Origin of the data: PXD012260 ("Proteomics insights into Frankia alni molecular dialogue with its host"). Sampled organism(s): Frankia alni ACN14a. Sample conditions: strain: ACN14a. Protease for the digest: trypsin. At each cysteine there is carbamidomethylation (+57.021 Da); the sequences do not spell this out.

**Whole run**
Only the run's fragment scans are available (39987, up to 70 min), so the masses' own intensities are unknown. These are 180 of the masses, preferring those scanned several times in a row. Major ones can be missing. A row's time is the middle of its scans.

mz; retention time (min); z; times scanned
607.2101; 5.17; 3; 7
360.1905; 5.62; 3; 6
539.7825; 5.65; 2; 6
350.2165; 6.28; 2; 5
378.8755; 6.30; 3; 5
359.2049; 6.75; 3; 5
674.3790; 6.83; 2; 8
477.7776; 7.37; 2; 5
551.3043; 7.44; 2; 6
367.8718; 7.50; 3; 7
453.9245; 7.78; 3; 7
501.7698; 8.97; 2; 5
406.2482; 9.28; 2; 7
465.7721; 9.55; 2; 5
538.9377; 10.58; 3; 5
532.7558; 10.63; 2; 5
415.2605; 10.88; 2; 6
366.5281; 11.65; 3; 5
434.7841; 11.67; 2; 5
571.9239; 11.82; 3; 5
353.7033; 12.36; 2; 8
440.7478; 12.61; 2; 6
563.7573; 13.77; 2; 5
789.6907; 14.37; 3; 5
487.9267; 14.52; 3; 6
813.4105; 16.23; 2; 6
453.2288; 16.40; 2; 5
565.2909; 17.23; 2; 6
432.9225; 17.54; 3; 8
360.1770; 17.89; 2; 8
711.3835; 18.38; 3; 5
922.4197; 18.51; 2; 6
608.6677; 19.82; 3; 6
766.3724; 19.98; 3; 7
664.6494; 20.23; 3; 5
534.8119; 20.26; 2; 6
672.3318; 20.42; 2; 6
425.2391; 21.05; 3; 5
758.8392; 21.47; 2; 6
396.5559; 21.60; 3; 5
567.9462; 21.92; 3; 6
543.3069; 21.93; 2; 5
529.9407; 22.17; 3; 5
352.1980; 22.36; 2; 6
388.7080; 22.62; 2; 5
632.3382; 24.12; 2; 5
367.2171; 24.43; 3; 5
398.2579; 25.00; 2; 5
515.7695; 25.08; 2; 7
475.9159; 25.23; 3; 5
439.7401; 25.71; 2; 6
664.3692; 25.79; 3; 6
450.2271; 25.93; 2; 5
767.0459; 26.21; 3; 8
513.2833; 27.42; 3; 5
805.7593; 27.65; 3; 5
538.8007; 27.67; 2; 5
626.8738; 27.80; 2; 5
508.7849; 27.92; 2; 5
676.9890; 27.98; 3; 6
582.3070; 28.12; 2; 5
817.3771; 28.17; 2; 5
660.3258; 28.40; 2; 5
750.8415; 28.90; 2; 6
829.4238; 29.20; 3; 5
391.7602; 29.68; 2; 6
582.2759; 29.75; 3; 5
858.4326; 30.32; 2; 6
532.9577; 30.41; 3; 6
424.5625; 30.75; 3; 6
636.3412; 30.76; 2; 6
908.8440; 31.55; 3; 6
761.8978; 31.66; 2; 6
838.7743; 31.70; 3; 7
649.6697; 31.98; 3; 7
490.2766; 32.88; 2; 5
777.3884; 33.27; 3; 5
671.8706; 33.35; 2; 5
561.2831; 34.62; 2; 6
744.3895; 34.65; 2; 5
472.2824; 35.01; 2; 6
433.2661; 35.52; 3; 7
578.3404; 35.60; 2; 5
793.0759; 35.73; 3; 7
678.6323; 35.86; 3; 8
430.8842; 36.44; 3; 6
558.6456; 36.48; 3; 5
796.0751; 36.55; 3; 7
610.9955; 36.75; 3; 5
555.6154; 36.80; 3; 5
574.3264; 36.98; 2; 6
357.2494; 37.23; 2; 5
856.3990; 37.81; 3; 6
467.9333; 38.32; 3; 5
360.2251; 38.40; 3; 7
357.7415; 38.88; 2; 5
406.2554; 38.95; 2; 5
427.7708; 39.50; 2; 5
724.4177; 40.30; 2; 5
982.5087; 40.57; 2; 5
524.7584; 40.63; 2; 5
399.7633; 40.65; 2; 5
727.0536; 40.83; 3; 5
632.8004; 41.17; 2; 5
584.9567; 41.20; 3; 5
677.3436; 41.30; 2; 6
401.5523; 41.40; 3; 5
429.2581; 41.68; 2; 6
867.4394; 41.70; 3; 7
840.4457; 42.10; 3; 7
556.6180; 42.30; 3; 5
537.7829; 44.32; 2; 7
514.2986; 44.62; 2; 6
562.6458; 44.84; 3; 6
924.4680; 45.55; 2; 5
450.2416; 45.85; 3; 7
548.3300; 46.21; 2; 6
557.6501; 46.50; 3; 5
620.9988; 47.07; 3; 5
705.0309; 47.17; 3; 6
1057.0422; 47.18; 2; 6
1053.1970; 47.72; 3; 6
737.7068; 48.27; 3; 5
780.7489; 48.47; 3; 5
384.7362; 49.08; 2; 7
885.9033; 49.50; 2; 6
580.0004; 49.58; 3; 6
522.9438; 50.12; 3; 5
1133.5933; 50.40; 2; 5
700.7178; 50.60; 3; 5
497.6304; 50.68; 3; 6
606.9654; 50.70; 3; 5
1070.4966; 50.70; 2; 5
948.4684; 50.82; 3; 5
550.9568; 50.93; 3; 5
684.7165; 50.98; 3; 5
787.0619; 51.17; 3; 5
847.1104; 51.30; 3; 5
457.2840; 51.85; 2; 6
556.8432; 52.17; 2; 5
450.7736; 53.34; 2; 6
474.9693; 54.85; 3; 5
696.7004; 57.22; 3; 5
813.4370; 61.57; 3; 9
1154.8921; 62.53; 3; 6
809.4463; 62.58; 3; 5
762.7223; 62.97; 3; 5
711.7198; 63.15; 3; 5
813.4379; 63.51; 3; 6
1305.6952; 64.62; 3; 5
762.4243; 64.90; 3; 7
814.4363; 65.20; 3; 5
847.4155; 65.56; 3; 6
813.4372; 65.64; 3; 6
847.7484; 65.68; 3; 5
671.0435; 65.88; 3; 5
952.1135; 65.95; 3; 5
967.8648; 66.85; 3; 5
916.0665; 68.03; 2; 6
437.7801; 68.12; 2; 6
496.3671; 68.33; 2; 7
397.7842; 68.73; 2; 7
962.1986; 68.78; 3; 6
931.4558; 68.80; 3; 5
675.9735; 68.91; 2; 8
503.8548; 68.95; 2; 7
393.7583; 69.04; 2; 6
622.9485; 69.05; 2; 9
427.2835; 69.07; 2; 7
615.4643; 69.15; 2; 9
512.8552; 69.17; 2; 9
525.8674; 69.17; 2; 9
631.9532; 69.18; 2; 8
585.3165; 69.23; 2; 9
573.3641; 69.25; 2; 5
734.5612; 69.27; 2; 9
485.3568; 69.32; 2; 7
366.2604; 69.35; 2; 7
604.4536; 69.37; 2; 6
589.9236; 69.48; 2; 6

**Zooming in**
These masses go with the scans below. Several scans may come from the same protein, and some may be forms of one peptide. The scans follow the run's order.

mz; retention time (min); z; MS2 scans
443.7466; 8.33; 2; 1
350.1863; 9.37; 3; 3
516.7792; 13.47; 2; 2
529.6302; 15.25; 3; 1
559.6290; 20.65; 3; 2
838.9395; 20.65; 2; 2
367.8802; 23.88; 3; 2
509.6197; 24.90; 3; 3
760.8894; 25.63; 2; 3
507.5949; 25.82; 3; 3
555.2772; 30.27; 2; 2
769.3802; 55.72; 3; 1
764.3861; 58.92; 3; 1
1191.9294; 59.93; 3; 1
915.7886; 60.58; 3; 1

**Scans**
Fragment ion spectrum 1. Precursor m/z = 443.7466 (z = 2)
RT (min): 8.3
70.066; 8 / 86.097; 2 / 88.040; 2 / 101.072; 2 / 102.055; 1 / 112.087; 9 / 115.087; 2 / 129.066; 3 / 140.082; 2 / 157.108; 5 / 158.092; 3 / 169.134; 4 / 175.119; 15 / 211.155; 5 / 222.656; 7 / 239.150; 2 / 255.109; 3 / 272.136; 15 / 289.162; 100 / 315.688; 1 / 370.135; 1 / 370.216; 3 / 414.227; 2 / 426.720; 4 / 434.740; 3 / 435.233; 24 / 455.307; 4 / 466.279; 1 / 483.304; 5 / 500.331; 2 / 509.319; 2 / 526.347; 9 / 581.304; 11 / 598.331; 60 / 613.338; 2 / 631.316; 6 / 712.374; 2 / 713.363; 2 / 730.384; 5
Peptide candidates: {"RVGGIDNR": "high"}
Peak annotations: imm(L/I) at 86.10, imm(D) at 88.04, imm(R-NH3) at 112.09, y1-H2O at 157.11, y1-NH3 at 158.09, y1 at 175.12, b2-NH3 at 239.15, y2-NH3 at 272.14, y2 at 289.16, b4 at 370.22, p-H2O 2+ at 434.74, p-NH3 2+ at 435.23, a5 at 455.31, b5-NH3 at 466.28, b5 at 483.30, b6-NH3 at 581.30, b6 at 598.33, y6 at 631.32, b7 at 712.37, y7-NH3 at 713.36, y7 at 730.38

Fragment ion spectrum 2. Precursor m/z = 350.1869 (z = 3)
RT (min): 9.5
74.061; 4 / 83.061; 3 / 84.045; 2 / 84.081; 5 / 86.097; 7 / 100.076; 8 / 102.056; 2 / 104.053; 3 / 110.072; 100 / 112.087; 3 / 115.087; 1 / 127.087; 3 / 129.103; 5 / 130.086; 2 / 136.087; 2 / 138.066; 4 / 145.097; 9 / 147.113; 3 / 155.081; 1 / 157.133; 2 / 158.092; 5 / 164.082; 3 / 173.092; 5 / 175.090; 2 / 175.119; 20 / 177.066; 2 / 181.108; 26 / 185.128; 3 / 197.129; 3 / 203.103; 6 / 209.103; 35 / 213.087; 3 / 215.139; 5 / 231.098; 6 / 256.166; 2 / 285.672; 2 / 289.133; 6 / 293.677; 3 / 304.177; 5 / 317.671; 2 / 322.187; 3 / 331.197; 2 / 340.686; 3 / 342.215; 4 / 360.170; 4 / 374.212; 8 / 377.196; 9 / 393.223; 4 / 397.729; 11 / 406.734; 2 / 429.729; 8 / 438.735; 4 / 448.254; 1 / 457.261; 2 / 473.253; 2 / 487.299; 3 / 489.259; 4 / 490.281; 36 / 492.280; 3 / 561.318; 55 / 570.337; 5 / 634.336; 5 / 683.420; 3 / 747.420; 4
Peptide candidates: {"ATEIM[Oxidation]RPSK": "high"}
Peak annotations: y1 2+ at 74.06, imm(E-H2O) at 84.05, imm(K-NH3) at 84.08, imm(L/I) at 86.10, imm(E) at 102.06, imm(M) at 104.05, imm(R-NH3) at 112.09, y1-H2O at 129.10, y1-NH3 at 130.09, a2 at 145.10, y1 at 147.11, b2-H2O at 155.08, b2 at 173.09, y5-CH4SO 2+ at 285.67, y5 2+ at 317.67, y3 at 331.20, y6-CH4SO 2+ at 342.22, y6 2+ at 374.21, y7-CH4SO 2+ at 406.73, y7-H2O 2+ at 429.73, y7 2+ at 438.74, y8-CH4SO 2+ at 457.26, y4 at 487.30, y8 2+ at 489.26, y5-CH4SO at 570.34, y5 at 634.34, y6-CH4SO at 683.42, y6 at 747.42

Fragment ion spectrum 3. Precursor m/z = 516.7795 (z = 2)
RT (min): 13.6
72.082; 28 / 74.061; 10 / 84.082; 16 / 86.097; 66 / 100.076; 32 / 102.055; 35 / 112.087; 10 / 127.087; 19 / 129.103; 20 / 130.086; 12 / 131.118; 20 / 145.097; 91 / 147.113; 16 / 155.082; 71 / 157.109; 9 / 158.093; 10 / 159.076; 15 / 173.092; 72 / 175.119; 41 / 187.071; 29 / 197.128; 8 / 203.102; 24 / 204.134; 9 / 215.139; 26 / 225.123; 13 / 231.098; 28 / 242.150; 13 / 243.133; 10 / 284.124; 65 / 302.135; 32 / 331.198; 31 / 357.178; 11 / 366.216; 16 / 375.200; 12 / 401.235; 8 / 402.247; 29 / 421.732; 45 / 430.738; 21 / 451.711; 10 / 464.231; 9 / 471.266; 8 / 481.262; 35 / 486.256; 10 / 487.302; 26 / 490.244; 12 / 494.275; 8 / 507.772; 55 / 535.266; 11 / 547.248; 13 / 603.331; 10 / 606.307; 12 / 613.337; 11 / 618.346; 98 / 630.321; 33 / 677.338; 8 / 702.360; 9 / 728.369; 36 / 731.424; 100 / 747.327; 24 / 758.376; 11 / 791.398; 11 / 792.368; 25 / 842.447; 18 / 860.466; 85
Relative to scan 2, this peptide measures about 15.99 Da lighter. Shared peaks include scan 2's b2, y1, y3 and y4. Moved by the same mass, divided by the ion's charge: scan 2's y5 to 618.35, y6 to 731.42, y6 2+ to 366.22, y7 2+ to 430.74, y8 2+ to 481.26.
Peptide candidates: {"ATEIMRPSK": "high"}
Peak annotations: imm(T) at 74.06, imm(K-NH3) at 84.08, imm(L/I) at 86.10, imm(E) at 102.06, imm(R-NH3) at 112.09, y1-H2O at 129.10, y1-NH3 at 130.09, a2 at 145.10, y1 at 147.11, b2-H2O at 155.08, b2 at 173.09, internal TE-CO at 203.10, internal EI-CO at 215.14, internal EI-H2O at 225.12, internal TE at 231.10, internal EI at 243.13, b3-H2O at 284.12, b3 at 302.14, y3 at 331.20, y6 2+ at 366.22, internal IMR at 401.24, y7-H2O 2+ at 421.73, y7 2+ at 430.74, y8 2+ at 481.26, y4 at 487.30, p-H2O 2+ at 507.77, y5 at 618.35, b6 at 702.36, y6 at 731.42, y7 at 860.47

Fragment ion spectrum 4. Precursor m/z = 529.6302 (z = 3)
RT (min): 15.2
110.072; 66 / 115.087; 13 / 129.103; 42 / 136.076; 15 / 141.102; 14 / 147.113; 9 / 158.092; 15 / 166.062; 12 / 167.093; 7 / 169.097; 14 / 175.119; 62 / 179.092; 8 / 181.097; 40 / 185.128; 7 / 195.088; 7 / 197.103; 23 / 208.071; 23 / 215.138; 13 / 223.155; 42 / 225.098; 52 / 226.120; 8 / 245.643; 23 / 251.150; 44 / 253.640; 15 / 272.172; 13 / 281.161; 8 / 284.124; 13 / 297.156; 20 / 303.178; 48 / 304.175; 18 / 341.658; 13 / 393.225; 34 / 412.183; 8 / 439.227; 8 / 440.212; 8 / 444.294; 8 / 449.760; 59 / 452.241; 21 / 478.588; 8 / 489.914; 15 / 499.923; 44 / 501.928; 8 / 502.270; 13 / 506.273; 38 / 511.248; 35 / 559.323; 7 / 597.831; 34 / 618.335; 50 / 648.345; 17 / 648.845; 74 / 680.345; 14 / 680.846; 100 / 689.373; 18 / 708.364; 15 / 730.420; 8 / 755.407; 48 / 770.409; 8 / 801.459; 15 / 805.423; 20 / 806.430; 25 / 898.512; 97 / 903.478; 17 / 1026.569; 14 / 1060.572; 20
Peptide candidates: {"HLAAPAGAPATRPATGK": "high"}
Peak annotations: imm(H) at 110.07, y1-H2O at 129.10, y1 at 147.11, a2 at 223.16, internal PAG at 226.12, b5 2+ at 245.64, b2 at 251.15, b6 2+ at 281.16, internal APAG at 297.16, b3-H2O at 304.18, b4 at 393.23, y9 2+ at 449.76, y13 2+ at 597.83, b7 at 618.34, b8 at 689.37, y7 at 730.42, y8 at 801.46, y9 at 898.51, y11 at 1026.57

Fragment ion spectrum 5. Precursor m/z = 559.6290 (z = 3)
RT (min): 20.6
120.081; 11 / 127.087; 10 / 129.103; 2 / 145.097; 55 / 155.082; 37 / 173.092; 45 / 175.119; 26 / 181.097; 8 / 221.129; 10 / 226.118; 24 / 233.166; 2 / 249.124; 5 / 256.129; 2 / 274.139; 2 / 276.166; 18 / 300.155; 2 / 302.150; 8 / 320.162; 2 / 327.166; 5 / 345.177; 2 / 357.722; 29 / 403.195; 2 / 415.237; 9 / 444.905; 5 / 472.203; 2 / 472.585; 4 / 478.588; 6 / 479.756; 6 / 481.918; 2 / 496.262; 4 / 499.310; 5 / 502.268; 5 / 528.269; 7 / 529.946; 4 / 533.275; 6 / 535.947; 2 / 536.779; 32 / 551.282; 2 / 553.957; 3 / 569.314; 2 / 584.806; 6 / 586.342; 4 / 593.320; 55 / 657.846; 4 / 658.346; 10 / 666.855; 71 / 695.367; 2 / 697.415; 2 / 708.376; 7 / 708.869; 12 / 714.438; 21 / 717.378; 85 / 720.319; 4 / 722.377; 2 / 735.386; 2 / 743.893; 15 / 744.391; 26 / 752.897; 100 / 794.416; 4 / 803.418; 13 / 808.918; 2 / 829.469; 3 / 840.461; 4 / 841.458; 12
Peptide candidates: {"ATATFLNEDKSPARR": "high"}
Peak annotations: imm(F) at 120.08, a2 at 145.10, b2-H2O at 155.08, b2 at 173.09, y1 at 175.12, internal TF-CO at 221.13, b3-H2O at 226.12, internal TF at 249.12, internal SPA at 256.13, internal TAT at 274.14, internal ATF-H2O at 302.15, internal ATF at 320.16, b4-H2O at 327.17, b4 at 345.18, y6 2+ at 357.72, y7 2+ at 415.24, internal LNED at 472.20, y12 3+ at 478.59, y8 2+ at 479.76, y4 at 499.31, y13 3+ at 502.27, y9-NH3 2+ at 528.27, y14 3+ at 535.95, y9 2+ at 536.78, p-NH3 3+ at 553.96, y5-NH3 at 569.31, y10-NH3 2+ at 584.81, y5 at 586.34, y10 2+ at 593.32, y11-H2O 2+ at 657.85, y11-NH3 2+ at 658.35, y11 2+ at 666.86, y6-NH3 at 697.42, y12-H2O 2+ at 708.38, y12-NH3 2+ at 708.87, y6 at 714.44, y12 2+ at 717.38, y13-H2O 2+ at 743.89, y13-NH3 2+ at 744.39, y13 2+ at 752.90, y14-H2O 2+ at 794.42, y14 2+ at 803.42, y7 at 829.47

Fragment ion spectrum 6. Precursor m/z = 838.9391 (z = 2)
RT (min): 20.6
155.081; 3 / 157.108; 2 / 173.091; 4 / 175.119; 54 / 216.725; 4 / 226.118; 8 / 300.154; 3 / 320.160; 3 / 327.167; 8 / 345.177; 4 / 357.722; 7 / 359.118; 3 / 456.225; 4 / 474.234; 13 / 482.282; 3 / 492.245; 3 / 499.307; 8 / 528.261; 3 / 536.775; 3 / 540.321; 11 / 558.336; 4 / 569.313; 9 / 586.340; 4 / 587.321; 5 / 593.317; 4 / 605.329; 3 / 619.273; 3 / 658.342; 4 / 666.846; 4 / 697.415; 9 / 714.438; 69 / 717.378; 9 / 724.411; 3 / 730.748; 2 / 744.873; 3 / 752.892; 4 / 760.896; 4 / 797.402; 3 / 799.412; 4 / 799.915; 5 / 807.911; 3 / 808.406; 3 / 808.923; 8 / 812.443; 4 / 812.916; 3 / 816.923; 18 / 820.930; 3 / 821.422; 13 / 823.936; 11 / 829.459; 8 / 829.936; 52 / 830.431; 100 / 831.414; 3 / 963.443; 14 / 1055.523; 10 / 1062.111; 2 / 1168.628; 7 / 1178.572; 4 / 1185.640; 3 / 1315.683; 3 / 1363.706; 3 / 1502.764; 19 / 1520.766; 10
Same neutral mass as scan 5, in a different charge state and at about the same time. The peaks in common include scan 5's y5, y6, y7, y9 2+, y10 2+, y11 2+, y12 2+ and y13 2+.
Peptide candidates: {"ATATFLNEDKSPARR": "high"}
Peak annotations: b2-H2O at 155.08, y1-H2O at 157.11, b2 at 173.09, y1 at 175.12, b3-H2O at 226.12, internal ATF at 320.16, b4-H2O at 327.17, b4 at 345.18, internal NED at 359.12, b5-H2O at 474.23, y4-NH3 at 482.28, b5 at 492.25, y4 at 499.31, y9-NH3 2+ at 528.26, y9 2+ at 536.78, y5-NH3 at 569.31, y5 at 586.34, b6-H2O at 587.32, y10 2+ at 593.32, b6 at 605.33, y11-NH3 2+ at 658.34, y11 2+ at 666.85, y6-NH3 at 697.42, y6 at 714.44, y12 2+ at 717.38, y13 2+ at 752.89, y7-NH3 at 812.44, y7 at 829.46, p-H2O 2+ at 829.94, p-NH3 2+ at 830.43, b9 at 963.44, y9-NH3 at 1055.52, y10-NH3 at 1168.63, b11 at 1178.57, y10 at 1185.64, y11-NH3 at 1315.68, b14 at 1502.76

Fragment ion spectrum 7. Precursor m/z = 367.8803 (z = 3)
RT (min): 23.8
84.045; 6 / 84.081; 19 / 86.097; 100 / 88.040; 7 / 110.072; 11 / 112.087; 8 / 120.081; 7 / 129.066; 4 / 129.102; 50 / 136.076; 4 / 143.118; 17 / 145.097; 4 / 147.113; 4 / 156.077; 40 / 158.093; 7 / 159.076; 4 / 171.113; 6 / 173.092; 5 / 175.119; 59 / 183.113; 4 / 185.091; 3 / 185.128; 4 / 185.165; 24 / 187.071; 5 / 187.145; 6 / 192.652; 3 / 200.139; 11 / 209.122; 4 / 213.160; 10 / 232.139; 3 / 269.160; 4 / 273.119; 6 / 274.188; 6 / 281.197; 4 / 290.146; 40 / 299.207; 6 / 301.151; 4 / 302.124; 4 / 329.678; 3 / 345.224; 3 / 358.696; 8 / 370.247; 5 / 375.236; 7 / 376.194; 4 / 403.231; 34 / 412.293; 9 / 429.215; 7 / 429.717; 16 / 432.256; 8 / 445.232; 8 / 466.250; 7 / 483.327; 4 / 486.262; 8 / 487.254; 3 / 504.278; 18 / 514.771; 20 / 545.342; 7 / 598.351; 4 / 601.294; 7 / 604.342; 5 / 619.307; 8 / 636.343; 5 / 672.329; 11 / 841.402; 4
Peptide candidates: {"AKVLADTLDR": "high"}
Peak annotations: imm(K-NH3) at 84.08, imm(L/I) at 86.10, imm(D) at 88.04, imm(R-NH3) at 112.09, y1-NH3 at 158.09, internal AD-CO at 159.08, y1 at 175.12, b2-NH3 at 183.11, internal LA at 185.13, internal VL-CO at 185.17, internal AD at 187.07, b2 at 200.14, internal VL at 213.16, y2-NH3 at 273.12, b3-H2O at 281.20, y2 at 290.15, b3 at 299.21, y5-H2O 2+ at 301.15, y3 at 403.23, b4 at 412.29, b5 at 483.33, y4-H2O at 486.26, y4-NH3 at 487.25, y4 at 504.28, b6 at 598.35, y5-H2O at 601.29, y5 at 619.31, y6-H2O at 672.33

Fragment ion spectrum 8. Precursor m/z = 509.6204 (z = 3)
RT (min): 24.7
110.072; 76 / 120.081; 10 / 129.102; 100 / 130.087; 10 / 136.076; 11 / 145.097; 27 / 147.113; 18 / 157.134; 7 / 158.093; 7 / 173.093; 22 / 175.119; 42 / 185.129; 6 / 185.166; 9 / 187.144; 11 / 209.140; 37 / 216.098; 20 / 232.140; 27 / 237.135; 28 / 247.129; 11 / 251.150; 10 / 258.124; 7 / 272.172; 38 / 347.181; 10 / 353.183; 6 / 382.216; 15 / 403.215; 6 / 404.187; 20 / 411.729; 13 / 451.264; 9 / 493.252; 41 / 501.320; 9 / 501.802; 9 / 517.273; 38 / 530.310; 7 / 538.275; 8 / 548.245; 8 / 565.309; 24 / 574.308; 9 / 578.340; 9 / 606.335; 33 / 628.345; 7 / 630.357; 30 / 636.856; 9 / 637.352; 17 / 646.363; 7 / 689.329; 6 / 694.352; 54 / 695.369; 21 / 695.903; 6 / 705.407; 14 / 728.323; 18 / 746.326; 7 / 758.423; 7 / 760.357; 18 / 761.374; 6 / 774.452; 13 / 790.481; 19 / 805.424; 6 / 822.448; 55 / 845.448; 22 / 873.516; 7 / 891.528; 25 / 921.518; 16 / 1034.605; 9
Peptide candidates: {"HVQQLVKENYLR": "high"}
Peak annotations: imm(H) at 110.07, imm(Y) at 136.08, y1-NH3 at 158.09, y1 at 175.12, a2 at 209.14, b2 at 237.14, b4 2+ at 247.13, b3-H2O at 347.18, y6-NH3 2+ at 403.22, y6 2+ at 411.73, y3 at 451.26, b4 at 493.25, y4 at 565.31, a5 at 578.34, b5 at 606.34, y10-H2O 2+ at 636.86, y10-NH3 2+ at 637.35, y5 at 694.35, b6 at 705.41, y6-NH3 at 805.42, y6 at 822.45, y7 at 921.52, y8 at 1034.61
Probable second peptide in the scan: KTFQVVAVK, 2+, precursor 510.32. Ions: y1 at 147.11, b7 at 774.45, y7 at 790.48, b8 at 873.52, y8 at 891.53

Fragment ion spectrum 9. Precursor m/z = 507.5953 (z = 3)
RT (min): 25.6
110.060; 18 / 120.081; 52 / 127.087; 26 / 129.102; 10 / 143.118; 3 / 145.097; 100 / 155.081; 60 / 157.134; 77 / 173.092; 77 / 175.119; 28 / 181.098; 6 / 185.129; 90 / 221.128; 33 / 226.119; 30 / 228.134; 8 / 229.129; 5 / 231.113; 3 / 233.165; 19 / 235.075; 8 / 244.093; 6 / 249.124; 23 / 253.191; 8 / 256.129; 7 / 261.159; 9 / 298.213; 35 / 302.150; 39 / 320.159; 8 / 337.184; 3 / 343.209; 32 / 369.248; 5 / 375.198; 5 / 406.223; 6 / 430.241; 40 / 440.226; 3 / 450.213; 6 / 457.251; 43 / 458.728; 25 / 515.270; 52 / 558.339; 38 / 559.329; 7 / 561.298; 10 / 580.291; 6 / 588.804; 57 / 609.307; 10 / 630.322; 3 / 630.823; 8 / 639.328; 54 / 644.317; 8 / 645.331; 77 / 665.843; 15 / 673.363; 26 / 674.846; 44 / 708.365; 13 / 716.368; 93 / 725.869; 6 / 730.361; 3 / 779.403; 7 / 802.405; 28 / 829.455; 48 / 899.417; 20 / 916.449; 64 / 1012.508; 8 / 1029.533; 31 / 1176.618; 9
Compared with scan 6, this peptide measures about 156.10 Da lighter. Recurring here: that scan's b2 and y1. Shifted by that mass, divided by the ion's charge: that scan's y4 to 343.21 (y3 here), y5 to 430.24 (y4 here), y6 to 558.34 (y5 here), y7 to 673.36 (y6 here), y9 2+ to 458.73 (y8 2+ here).
Peptide candidates: {"ATATFLNEDKSPAR": "high"}
Peak annotations: imm(F) at 120.08, a2 at 145.10, b2-H2O at 155.08, b2 at 173.09, y1 at 175.12, internal TF-CO at 221.13, b3-H2O at 226.12, internal LN at 228.13, y2-NH3 at 229.13, internal TF-H2O at 231.11, internal FL-CO at 233.17, internal NE at 244.09, internal TF at 249.12, internal SPA at 256.13, internal FL at 261.16, internal ATF-H2O at 302.15, internal ATF at 320.16, y6 2+ at 337.18, y3 at 343.21, y4 at 430.24, y8-NH3 2+ at 450.21, y8 2+ at 458.73, y9 2+ at 515.27, y5 at 558.34, y10-NH3 2+ at 580.29, y10 2+ at 588.80, y11-H2O 2+ at 630.32, y11 2+ at 639.33, y12-H2O 2+ at 665.84, y6 at 673.36, y12 2+ at 674.85, y13-H2O 2+ at 716.37, y7 at 802.41, y8-NH3 at 899.42, y8 at 916.45, y9-NH3 at 1012.51, y9 at 1029.53
Probable second peptide in the scan: ALLASTPQGR, 2+, precursor 507.29. Ions: b2 at 185.13, b3 at 298.21, b4 at 369.25, y4 at 457.25, y6 at 645.33, y8 at 829.46

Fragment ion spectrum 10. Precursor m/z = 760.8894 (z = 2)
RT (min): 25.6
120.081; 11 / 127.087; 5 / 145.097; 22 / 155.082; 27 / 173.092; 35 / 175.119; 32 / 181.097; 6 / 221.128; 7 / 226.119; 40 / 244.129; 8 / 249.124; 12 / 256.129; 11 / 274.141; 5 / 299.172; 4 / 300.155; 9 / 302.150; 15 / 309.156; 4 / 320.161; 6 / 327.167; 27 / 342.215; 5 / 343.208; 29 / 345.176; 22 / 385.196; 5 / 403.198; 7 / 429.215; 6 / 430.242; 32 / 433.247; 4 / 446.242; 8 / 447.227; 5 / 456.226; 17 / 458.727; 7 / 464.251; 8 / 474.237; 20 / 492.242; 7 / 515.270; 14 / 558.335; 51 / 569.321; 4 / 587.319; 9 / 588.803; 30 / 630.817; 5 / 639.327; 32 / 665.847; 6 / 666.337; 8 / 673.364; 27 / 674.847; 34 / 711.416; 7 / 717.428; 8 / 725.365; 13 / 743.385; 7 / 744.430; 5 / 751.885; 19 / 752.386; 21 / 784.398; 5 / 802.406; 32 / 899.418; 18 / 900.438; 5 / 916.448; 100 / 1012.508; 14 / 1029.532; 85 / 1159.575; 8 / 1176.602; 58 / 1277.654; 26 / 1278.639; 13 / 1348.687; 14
Same neutral mass as scan 9, in a different charge state and at about the same time. Shared peaks include that scan's y7, y8, y8 2+, y9, y9 2+, y10 2+, y11 2+ and y12 2+.
Peptide candidates: {"ATATFLNEDKSPAR": "high"}
Peak annotations: imm(F) at 120.08, a2 at 145.10, b2-H2O at 155.08, b2 at 173.09, y1 at 175.12, internal TF-CO at 221.13, b3-H2O at 226.12, b3 at 244.13, internal TF at 249.12, internal SPA at 256.13, internal TAT at 274.14, internal ATF-H2O at 302.15, internal ATF at 320.16, b4-H2O at 327.17, y3 at 343.21, b4 at 345.18, y4 at 430.24, internal ATFL at 433.25, y8 2+ at 458.73, a5 at 464.25, b5-H2O at 474.24, b5 at 492.24, y9 2+ at 515.27, y5 at 558.34, b6-H2O at 587.32, y10 2+ at 588.80, y11-NH3 2+ at 630.82, y11 2+ at 639.33, y12-H2O 2+ at 665.85, y12-NH3 2+ at 666.34, y6 at 673.36, y12 2+ at 674.85, y13 2+ at 725.37, p-H2O 2+ at 751.89, p-H2O 2+ M+1 at 752.39, y7-H2O at 784.40, y7 at 802.41, y8-NH3 at 899.42, y8 at 916.45, y9-NH3 at 1012.51, y9 at 1029.53, y10-NH3 at 1159.58, y10 at 1176.60, y11 at 1277.65, y12 at 1348.69

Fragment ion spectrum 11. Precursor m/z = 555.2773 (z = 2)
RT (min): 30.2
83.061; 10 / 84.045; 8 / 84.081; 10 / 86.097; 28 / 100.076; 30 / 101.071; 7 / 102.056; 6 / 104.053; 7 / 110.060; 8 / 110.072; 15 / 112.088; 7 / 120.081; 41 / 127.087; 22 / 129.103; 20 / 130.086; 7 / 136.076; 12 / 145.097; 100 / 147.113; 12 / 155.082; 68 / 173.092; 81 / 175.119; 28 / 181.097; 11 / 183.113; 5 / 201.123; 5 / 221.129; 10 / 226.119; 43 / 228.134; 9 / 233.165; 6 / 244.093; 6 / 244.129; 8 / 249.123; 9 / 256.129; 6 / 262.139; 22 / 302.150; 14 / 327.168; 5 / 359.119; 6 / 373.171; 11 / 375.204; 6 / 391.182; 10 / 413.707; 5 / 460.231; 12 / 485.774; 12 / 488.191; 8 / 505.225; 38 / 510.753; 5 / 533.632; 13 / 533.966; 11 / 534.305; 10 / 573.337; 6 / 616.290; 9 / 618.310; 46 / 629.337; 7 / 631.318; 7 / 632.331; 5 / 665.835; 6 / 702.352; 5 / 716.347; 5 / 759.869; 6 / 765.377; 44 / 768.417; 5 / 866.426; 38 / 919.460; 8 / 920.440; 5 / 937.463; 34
Compared with scan 9, this peptide measures about 411.22 Da lighter. Recurring here: scan 9's b2. Moved by the same mass: that scan's y5 to 147.11 (y1 here), y6 to 262.14 (y2 here), y7 to 391.18 (y3 here), y8 to 505.23 (y4 here), y9 to 618.31 (y5 here).
Peptide candidates: {"ATATFLNEDK": "high"}
Peak annotations: imm(E-H2O) at 84.05, imm(K-NH3) at 84.08, imm(L/I) at 86.10, imm(E) at 102.06, imm(F) at 120.08, y1-H2O at 129.10, y1-NH3 at 130.09, a2 at 145.10, y1 at 147.11, b2-H2O at 155.08, b2 at 173.09, internal TF-CO at 221.13, b3-H2O at 226.12, internal LN at 228.13, internal NE at 244.09, b3 at 244.13, internal TF at 249.12, y2 at 262.14, b4-H2O at 327.17, internal NED at 359.12, y3-H2O at 373.17, internal FLN at 375.20, y3 at 391.18, y8-H2O 2+ at 460.23, y4 at 505.23, y9-H2O 2+ at 510.75, y5 at 618.31, b7-NH3 at 702.35, y6 at 765.38, y7 at 866.43, y8-H2O at 919.46, y8-NH3 at 920.44, y8 at 937.46

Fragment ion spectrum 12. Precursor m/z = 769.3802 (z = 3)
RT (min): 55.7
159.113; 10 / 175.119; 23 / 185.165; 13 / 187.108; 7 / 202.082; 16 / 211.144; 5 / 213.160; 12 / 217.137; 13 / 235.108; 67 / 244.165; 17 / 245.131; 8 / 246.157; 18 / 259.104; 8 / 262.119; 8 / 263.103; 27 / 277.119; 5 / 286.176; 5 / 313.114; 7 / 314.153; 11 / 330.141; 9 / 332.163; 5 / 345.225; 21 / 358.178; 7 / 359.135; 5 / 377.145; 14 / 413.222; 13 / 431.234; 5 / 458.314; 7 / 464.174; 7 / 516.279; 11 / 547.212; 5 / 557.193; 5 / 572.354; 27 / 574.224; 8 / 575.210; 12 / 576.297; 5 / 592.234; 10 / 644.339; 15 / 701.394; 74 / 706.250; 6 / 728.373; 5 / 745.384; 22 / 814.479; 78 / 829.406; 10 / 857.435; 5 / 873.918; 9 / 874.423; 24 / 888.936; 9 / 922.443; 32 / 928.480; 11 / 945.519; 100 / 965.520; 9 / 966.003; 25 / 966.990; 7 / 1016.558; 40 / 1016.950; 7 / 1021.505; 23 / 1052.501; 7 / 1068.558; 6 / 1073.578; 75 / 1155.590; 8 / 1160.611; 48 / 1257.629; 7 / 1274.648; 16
Peptide candidates: {"MLSVVPLM[Oxidation]NGGGLFETGAGGSAPK": "fairly high"}
Peak annotations: a2 at 217.14, y2 at 244.17, b2 at 245.13, b3-H2O at 314.15, b3 at 332.16, b4-H2O at 413.22, b4 at 431.23, y6 at 516.28, y8 at 644.34, y9 at 745.38, y10 at 874.42, y19 2+ at 888.94, y11 at 1021.51

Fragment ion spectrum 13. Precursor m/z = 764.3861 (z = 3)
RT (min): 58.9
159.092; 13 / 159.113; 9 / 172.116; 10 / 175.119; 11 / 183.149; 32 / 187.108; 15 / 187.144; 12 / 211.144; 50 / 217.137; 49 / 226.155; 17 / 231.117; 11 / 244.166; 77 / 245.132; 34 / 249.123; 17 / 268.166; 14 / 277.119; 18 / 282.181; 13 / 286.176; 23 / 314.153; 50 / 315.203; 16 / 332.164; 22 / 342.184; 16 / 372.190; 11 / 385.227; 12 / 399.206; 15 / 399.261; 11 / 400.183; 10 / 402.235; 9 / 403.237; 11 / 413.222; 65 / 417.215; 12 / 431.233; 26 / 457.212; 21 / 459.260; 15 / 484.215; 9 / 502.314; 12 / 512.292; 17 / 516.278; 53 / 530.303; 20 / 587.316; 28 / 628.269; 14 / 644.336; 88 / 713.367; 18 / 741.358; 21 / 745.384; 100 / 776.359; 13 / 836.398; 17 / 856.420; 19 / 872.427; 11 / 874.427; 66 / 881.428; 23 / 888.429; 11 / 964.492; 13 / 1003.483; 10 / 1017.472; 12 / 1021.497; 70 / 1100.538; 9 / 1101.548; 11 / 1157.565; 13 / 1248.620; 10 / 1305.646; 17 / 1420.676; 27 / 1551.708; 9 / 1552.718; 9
Compared with scan 12, this peptide measures about 14.98 Da lighter. Shared peaks include scan 12's b3, b4, y2, y6, y8, y9, y10 and y11. Moved by the same mass, divided by the ion's charge: that scan's y19 2+ to 881.43.
Peptide candidates: {"MLSVVPLMN[Deamidated]GGGLFETGAGGSAPK": "high"}
Peak annotations: internal SV-CO at 159.11, internal PL-CO at 183.15, internal SV at 187.11, internal PL at 211.14, a2 at 217.14, y2-H2O at 226.16, y2 at 244.17, b2 at 245.13, internal FE-CO at 249.12, internal SVV-H2O at 268.17, internal FE at 277.12, internal SVV at 286.18, b3-H2O at 314.15, y3 at 315.20, b3 at 332.16, internal PLM at 342.18, internal LSVV at 399.26, y4 at 402.24, a4 at 403.24, b4-H2O at 413.22, b4 at 431.23, internal PLMN[Deamidated] at 457.21, y5 at 459.26, b5-H2O at 512.29, y6 at 516.28, b5 at 530.30, y7 at 587.32, y8 at 644.34, y9 at 745.38, y17 2+ at 776.36, y10-H2O at 856.42, y19-H2O 2+ at 872.43, y10 at 874.43, y19 2+ at 881.43, y11-H2O at 1003.48, y11 at 1021.50, b11 at 1100.54, b11 M+1 at 1101.55, b12 at 1157.57, y14 at 1248.62, y15 at 1305.65, y16 at 1420.68, y17 at 1551.71, y17 M+1 at 1552.72

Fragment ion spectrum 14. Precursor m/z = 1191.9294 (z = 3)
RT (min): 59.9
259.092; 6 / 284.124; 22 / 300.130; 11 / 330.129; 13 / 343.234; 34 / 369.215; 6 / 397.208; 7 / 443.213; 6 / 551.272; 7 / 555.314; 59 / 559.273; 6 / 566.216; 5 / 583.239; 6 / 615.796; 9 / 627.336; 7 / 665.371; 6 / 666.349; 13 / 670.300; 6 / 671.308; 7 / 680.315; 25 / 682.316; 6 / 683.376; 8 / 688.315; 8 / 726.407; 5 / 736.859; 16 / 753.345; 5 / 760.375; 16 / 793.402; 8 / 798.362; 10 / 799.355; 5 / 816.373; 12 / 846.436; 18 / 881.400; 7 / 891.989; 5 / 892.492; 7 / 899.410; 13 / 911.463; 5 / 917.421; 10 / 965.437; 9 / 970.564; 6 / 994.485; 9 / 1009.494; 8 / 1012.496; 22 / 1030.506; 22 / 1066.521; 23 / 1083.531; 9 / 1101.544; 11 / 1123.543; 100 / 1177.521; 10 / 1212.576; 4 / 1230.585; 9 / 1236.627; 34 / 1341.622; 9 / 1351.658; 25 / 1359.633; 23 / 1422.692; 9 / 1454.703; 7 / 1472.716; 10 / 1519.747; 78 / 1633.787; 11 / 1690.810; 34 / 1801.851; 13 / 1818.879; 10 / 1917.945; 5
Peptide candidates: {"TLTDQEQTIAEELLAVQGNPADIGGYYQPDPVK": "high"}
Peak annotations: internal EE at 259.09, internal PAD at 284.12, internal QGN at 300.13, internal AEE at 330.13, y3 at 343.23, internal PADI at 397.21, internal IAEE at 443.21, y5 at 555.31, b5 at 559.27, y6-NH3 at 666.35, b6-H2O at 670.30, y6 at 683.38, b6 at 688.32, y14 2+ at 760.38, b7-H2O at 798.36, b7-NH3 at 799.36, b7 at 816.37, y7 at 846.44, b8-H2O at 899.41, b8 at 917.42, y8 at 1009.49, b9-H2O at 1012.50, b9 at 1030.51, y9 at 1066.52, b10-H2O at 1083.53, b10 at 1101.54, y10 at 1123.54, b11-H2O at 1212.58, b11 at 1230.59, y11 at 1236.63, b12-H2O at 1341.62, y12 at 1351.66, b12 at 1359.63, y13 at 1422.69, b13-H2O at 1454.70, b13 at 1472.72, y14 at 1519.75, y15 at 1633.79, y16 at 1690.81, y17-NH3 at 1801.85, y17 at 1818.88, y18 at 1917.95

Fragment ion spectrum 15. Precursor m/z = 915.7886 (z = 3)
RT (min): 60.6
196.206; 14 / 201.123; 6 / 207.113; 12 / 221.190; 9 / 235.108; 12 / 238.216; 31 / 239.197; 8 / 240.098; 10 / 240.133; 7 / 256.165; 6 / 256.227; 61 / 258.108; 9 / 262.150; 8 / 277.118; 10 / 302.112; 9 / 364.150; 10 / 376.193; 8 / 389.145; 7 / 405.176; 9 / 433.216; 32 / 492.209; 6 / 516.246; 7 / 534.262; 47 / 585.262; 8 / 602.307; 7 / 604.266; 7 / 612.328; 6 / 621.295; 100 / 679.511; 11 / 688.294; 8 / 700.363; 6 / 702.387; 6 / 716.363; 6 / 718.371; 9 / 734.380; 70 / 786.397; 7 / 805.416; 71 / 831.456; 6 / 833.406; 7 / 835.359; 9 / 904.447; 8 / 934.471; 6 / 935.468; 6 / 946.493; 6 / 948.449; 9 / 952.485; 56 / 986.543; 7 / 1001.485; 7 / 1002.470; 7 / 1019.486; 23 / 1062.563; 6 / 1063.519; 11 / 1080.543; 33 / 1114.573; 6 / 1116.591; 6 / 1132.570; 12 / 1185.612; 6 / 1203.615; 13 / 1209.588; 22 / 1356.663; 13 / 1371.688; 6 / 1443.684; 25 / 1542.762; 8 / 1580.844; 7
Peptide candidates: {"WDSLGEFLALAVSFEQFALSTGNSR": "high"}
Peak annotations: internal SL at 201.12, internal SF-CO at 207.11, internal SF at 235.11, internal EQ-H2O at 240.10, internal ALA at 256.17, internal EQ at 258.11, y2 at 262.15, internal EF at 277.12, b2 at 302.11, internal SFE at 364.15, y3 at 376.19, b3 at 389.15, internal FEQ at 405.18, y4 at 433.22, internal SFEQ at 492.21, y5-H2O at 516.25, y5 at 534.26, y6-NH3 at 604.27, y6 at 621.30, b6 at 688.29, y7-H2O at 716.36, y7 at 734.38, y8 at 805.42, b7 at 835.36, y9-H2O at 934.47, y9-NH3 at 935.47, b8 at 948.45, y9 at 952.49, b9 at 1019.49, y10-NH3 at 1063.52, y10 at 1080.54, b10 at 1132.57, b11 at 1203.62, y11 at 1209.59, y12 at 1356.66, b13-H2O at 1371.69, y13 at 1443.68, y14 at 1542.76

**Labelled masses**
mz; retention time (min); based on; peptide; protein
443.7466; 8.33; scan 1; RVGGIDNR; icd
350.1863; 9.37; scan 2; ATEIM[Oxidation]RPSK; icd
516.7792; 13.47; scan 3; ATEIMRPSK; icd
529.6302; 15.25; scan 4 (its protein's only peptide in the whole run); HLAAPAGAPATRPATGK; DUF3817 domain-containing protein (Q0RBF6) (rests on one peptide)
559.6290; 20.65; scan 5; ATATFLNEDKSPARR; icd
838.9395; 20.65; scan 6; ATATFLNEDKSPARR; icd
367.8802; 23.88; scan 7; AKVLADTLDR; icd
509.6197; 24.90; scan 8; HVQQLVKENYLR; icd
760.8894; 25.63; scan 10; ATATFLNEDKSPAR; icd
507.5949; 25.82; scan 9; ATATFLNEDKSPAR; icd
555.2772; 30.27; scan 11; ATATFLNEDK; icd
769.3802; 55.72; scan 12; MLSVVPLM[Oxidation]NGGGLFETGAGGSAPK; icd
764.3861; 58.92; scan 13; MLSVVPLMN[Deamidated]GGGLFETGAGGSAPK; icd
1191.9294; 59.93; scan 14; TLTDQEQTIAEELLAVQGNPADIGGYYQPDPVK; icd
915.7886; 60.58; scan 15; WDSLGEFLALAVSFEQFALSTGNSR; icd

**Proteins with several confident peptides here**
- Scans 1, 2, 3, 5, 6, 7, 8, 9, 10, 11, 12, 13, 14 and 15: 10 peptides of Isocitrate dehydrogenase [NADP] (icd, Q0RKL6). These scans cover residues 563-655 and 688-729 of its 739 residues.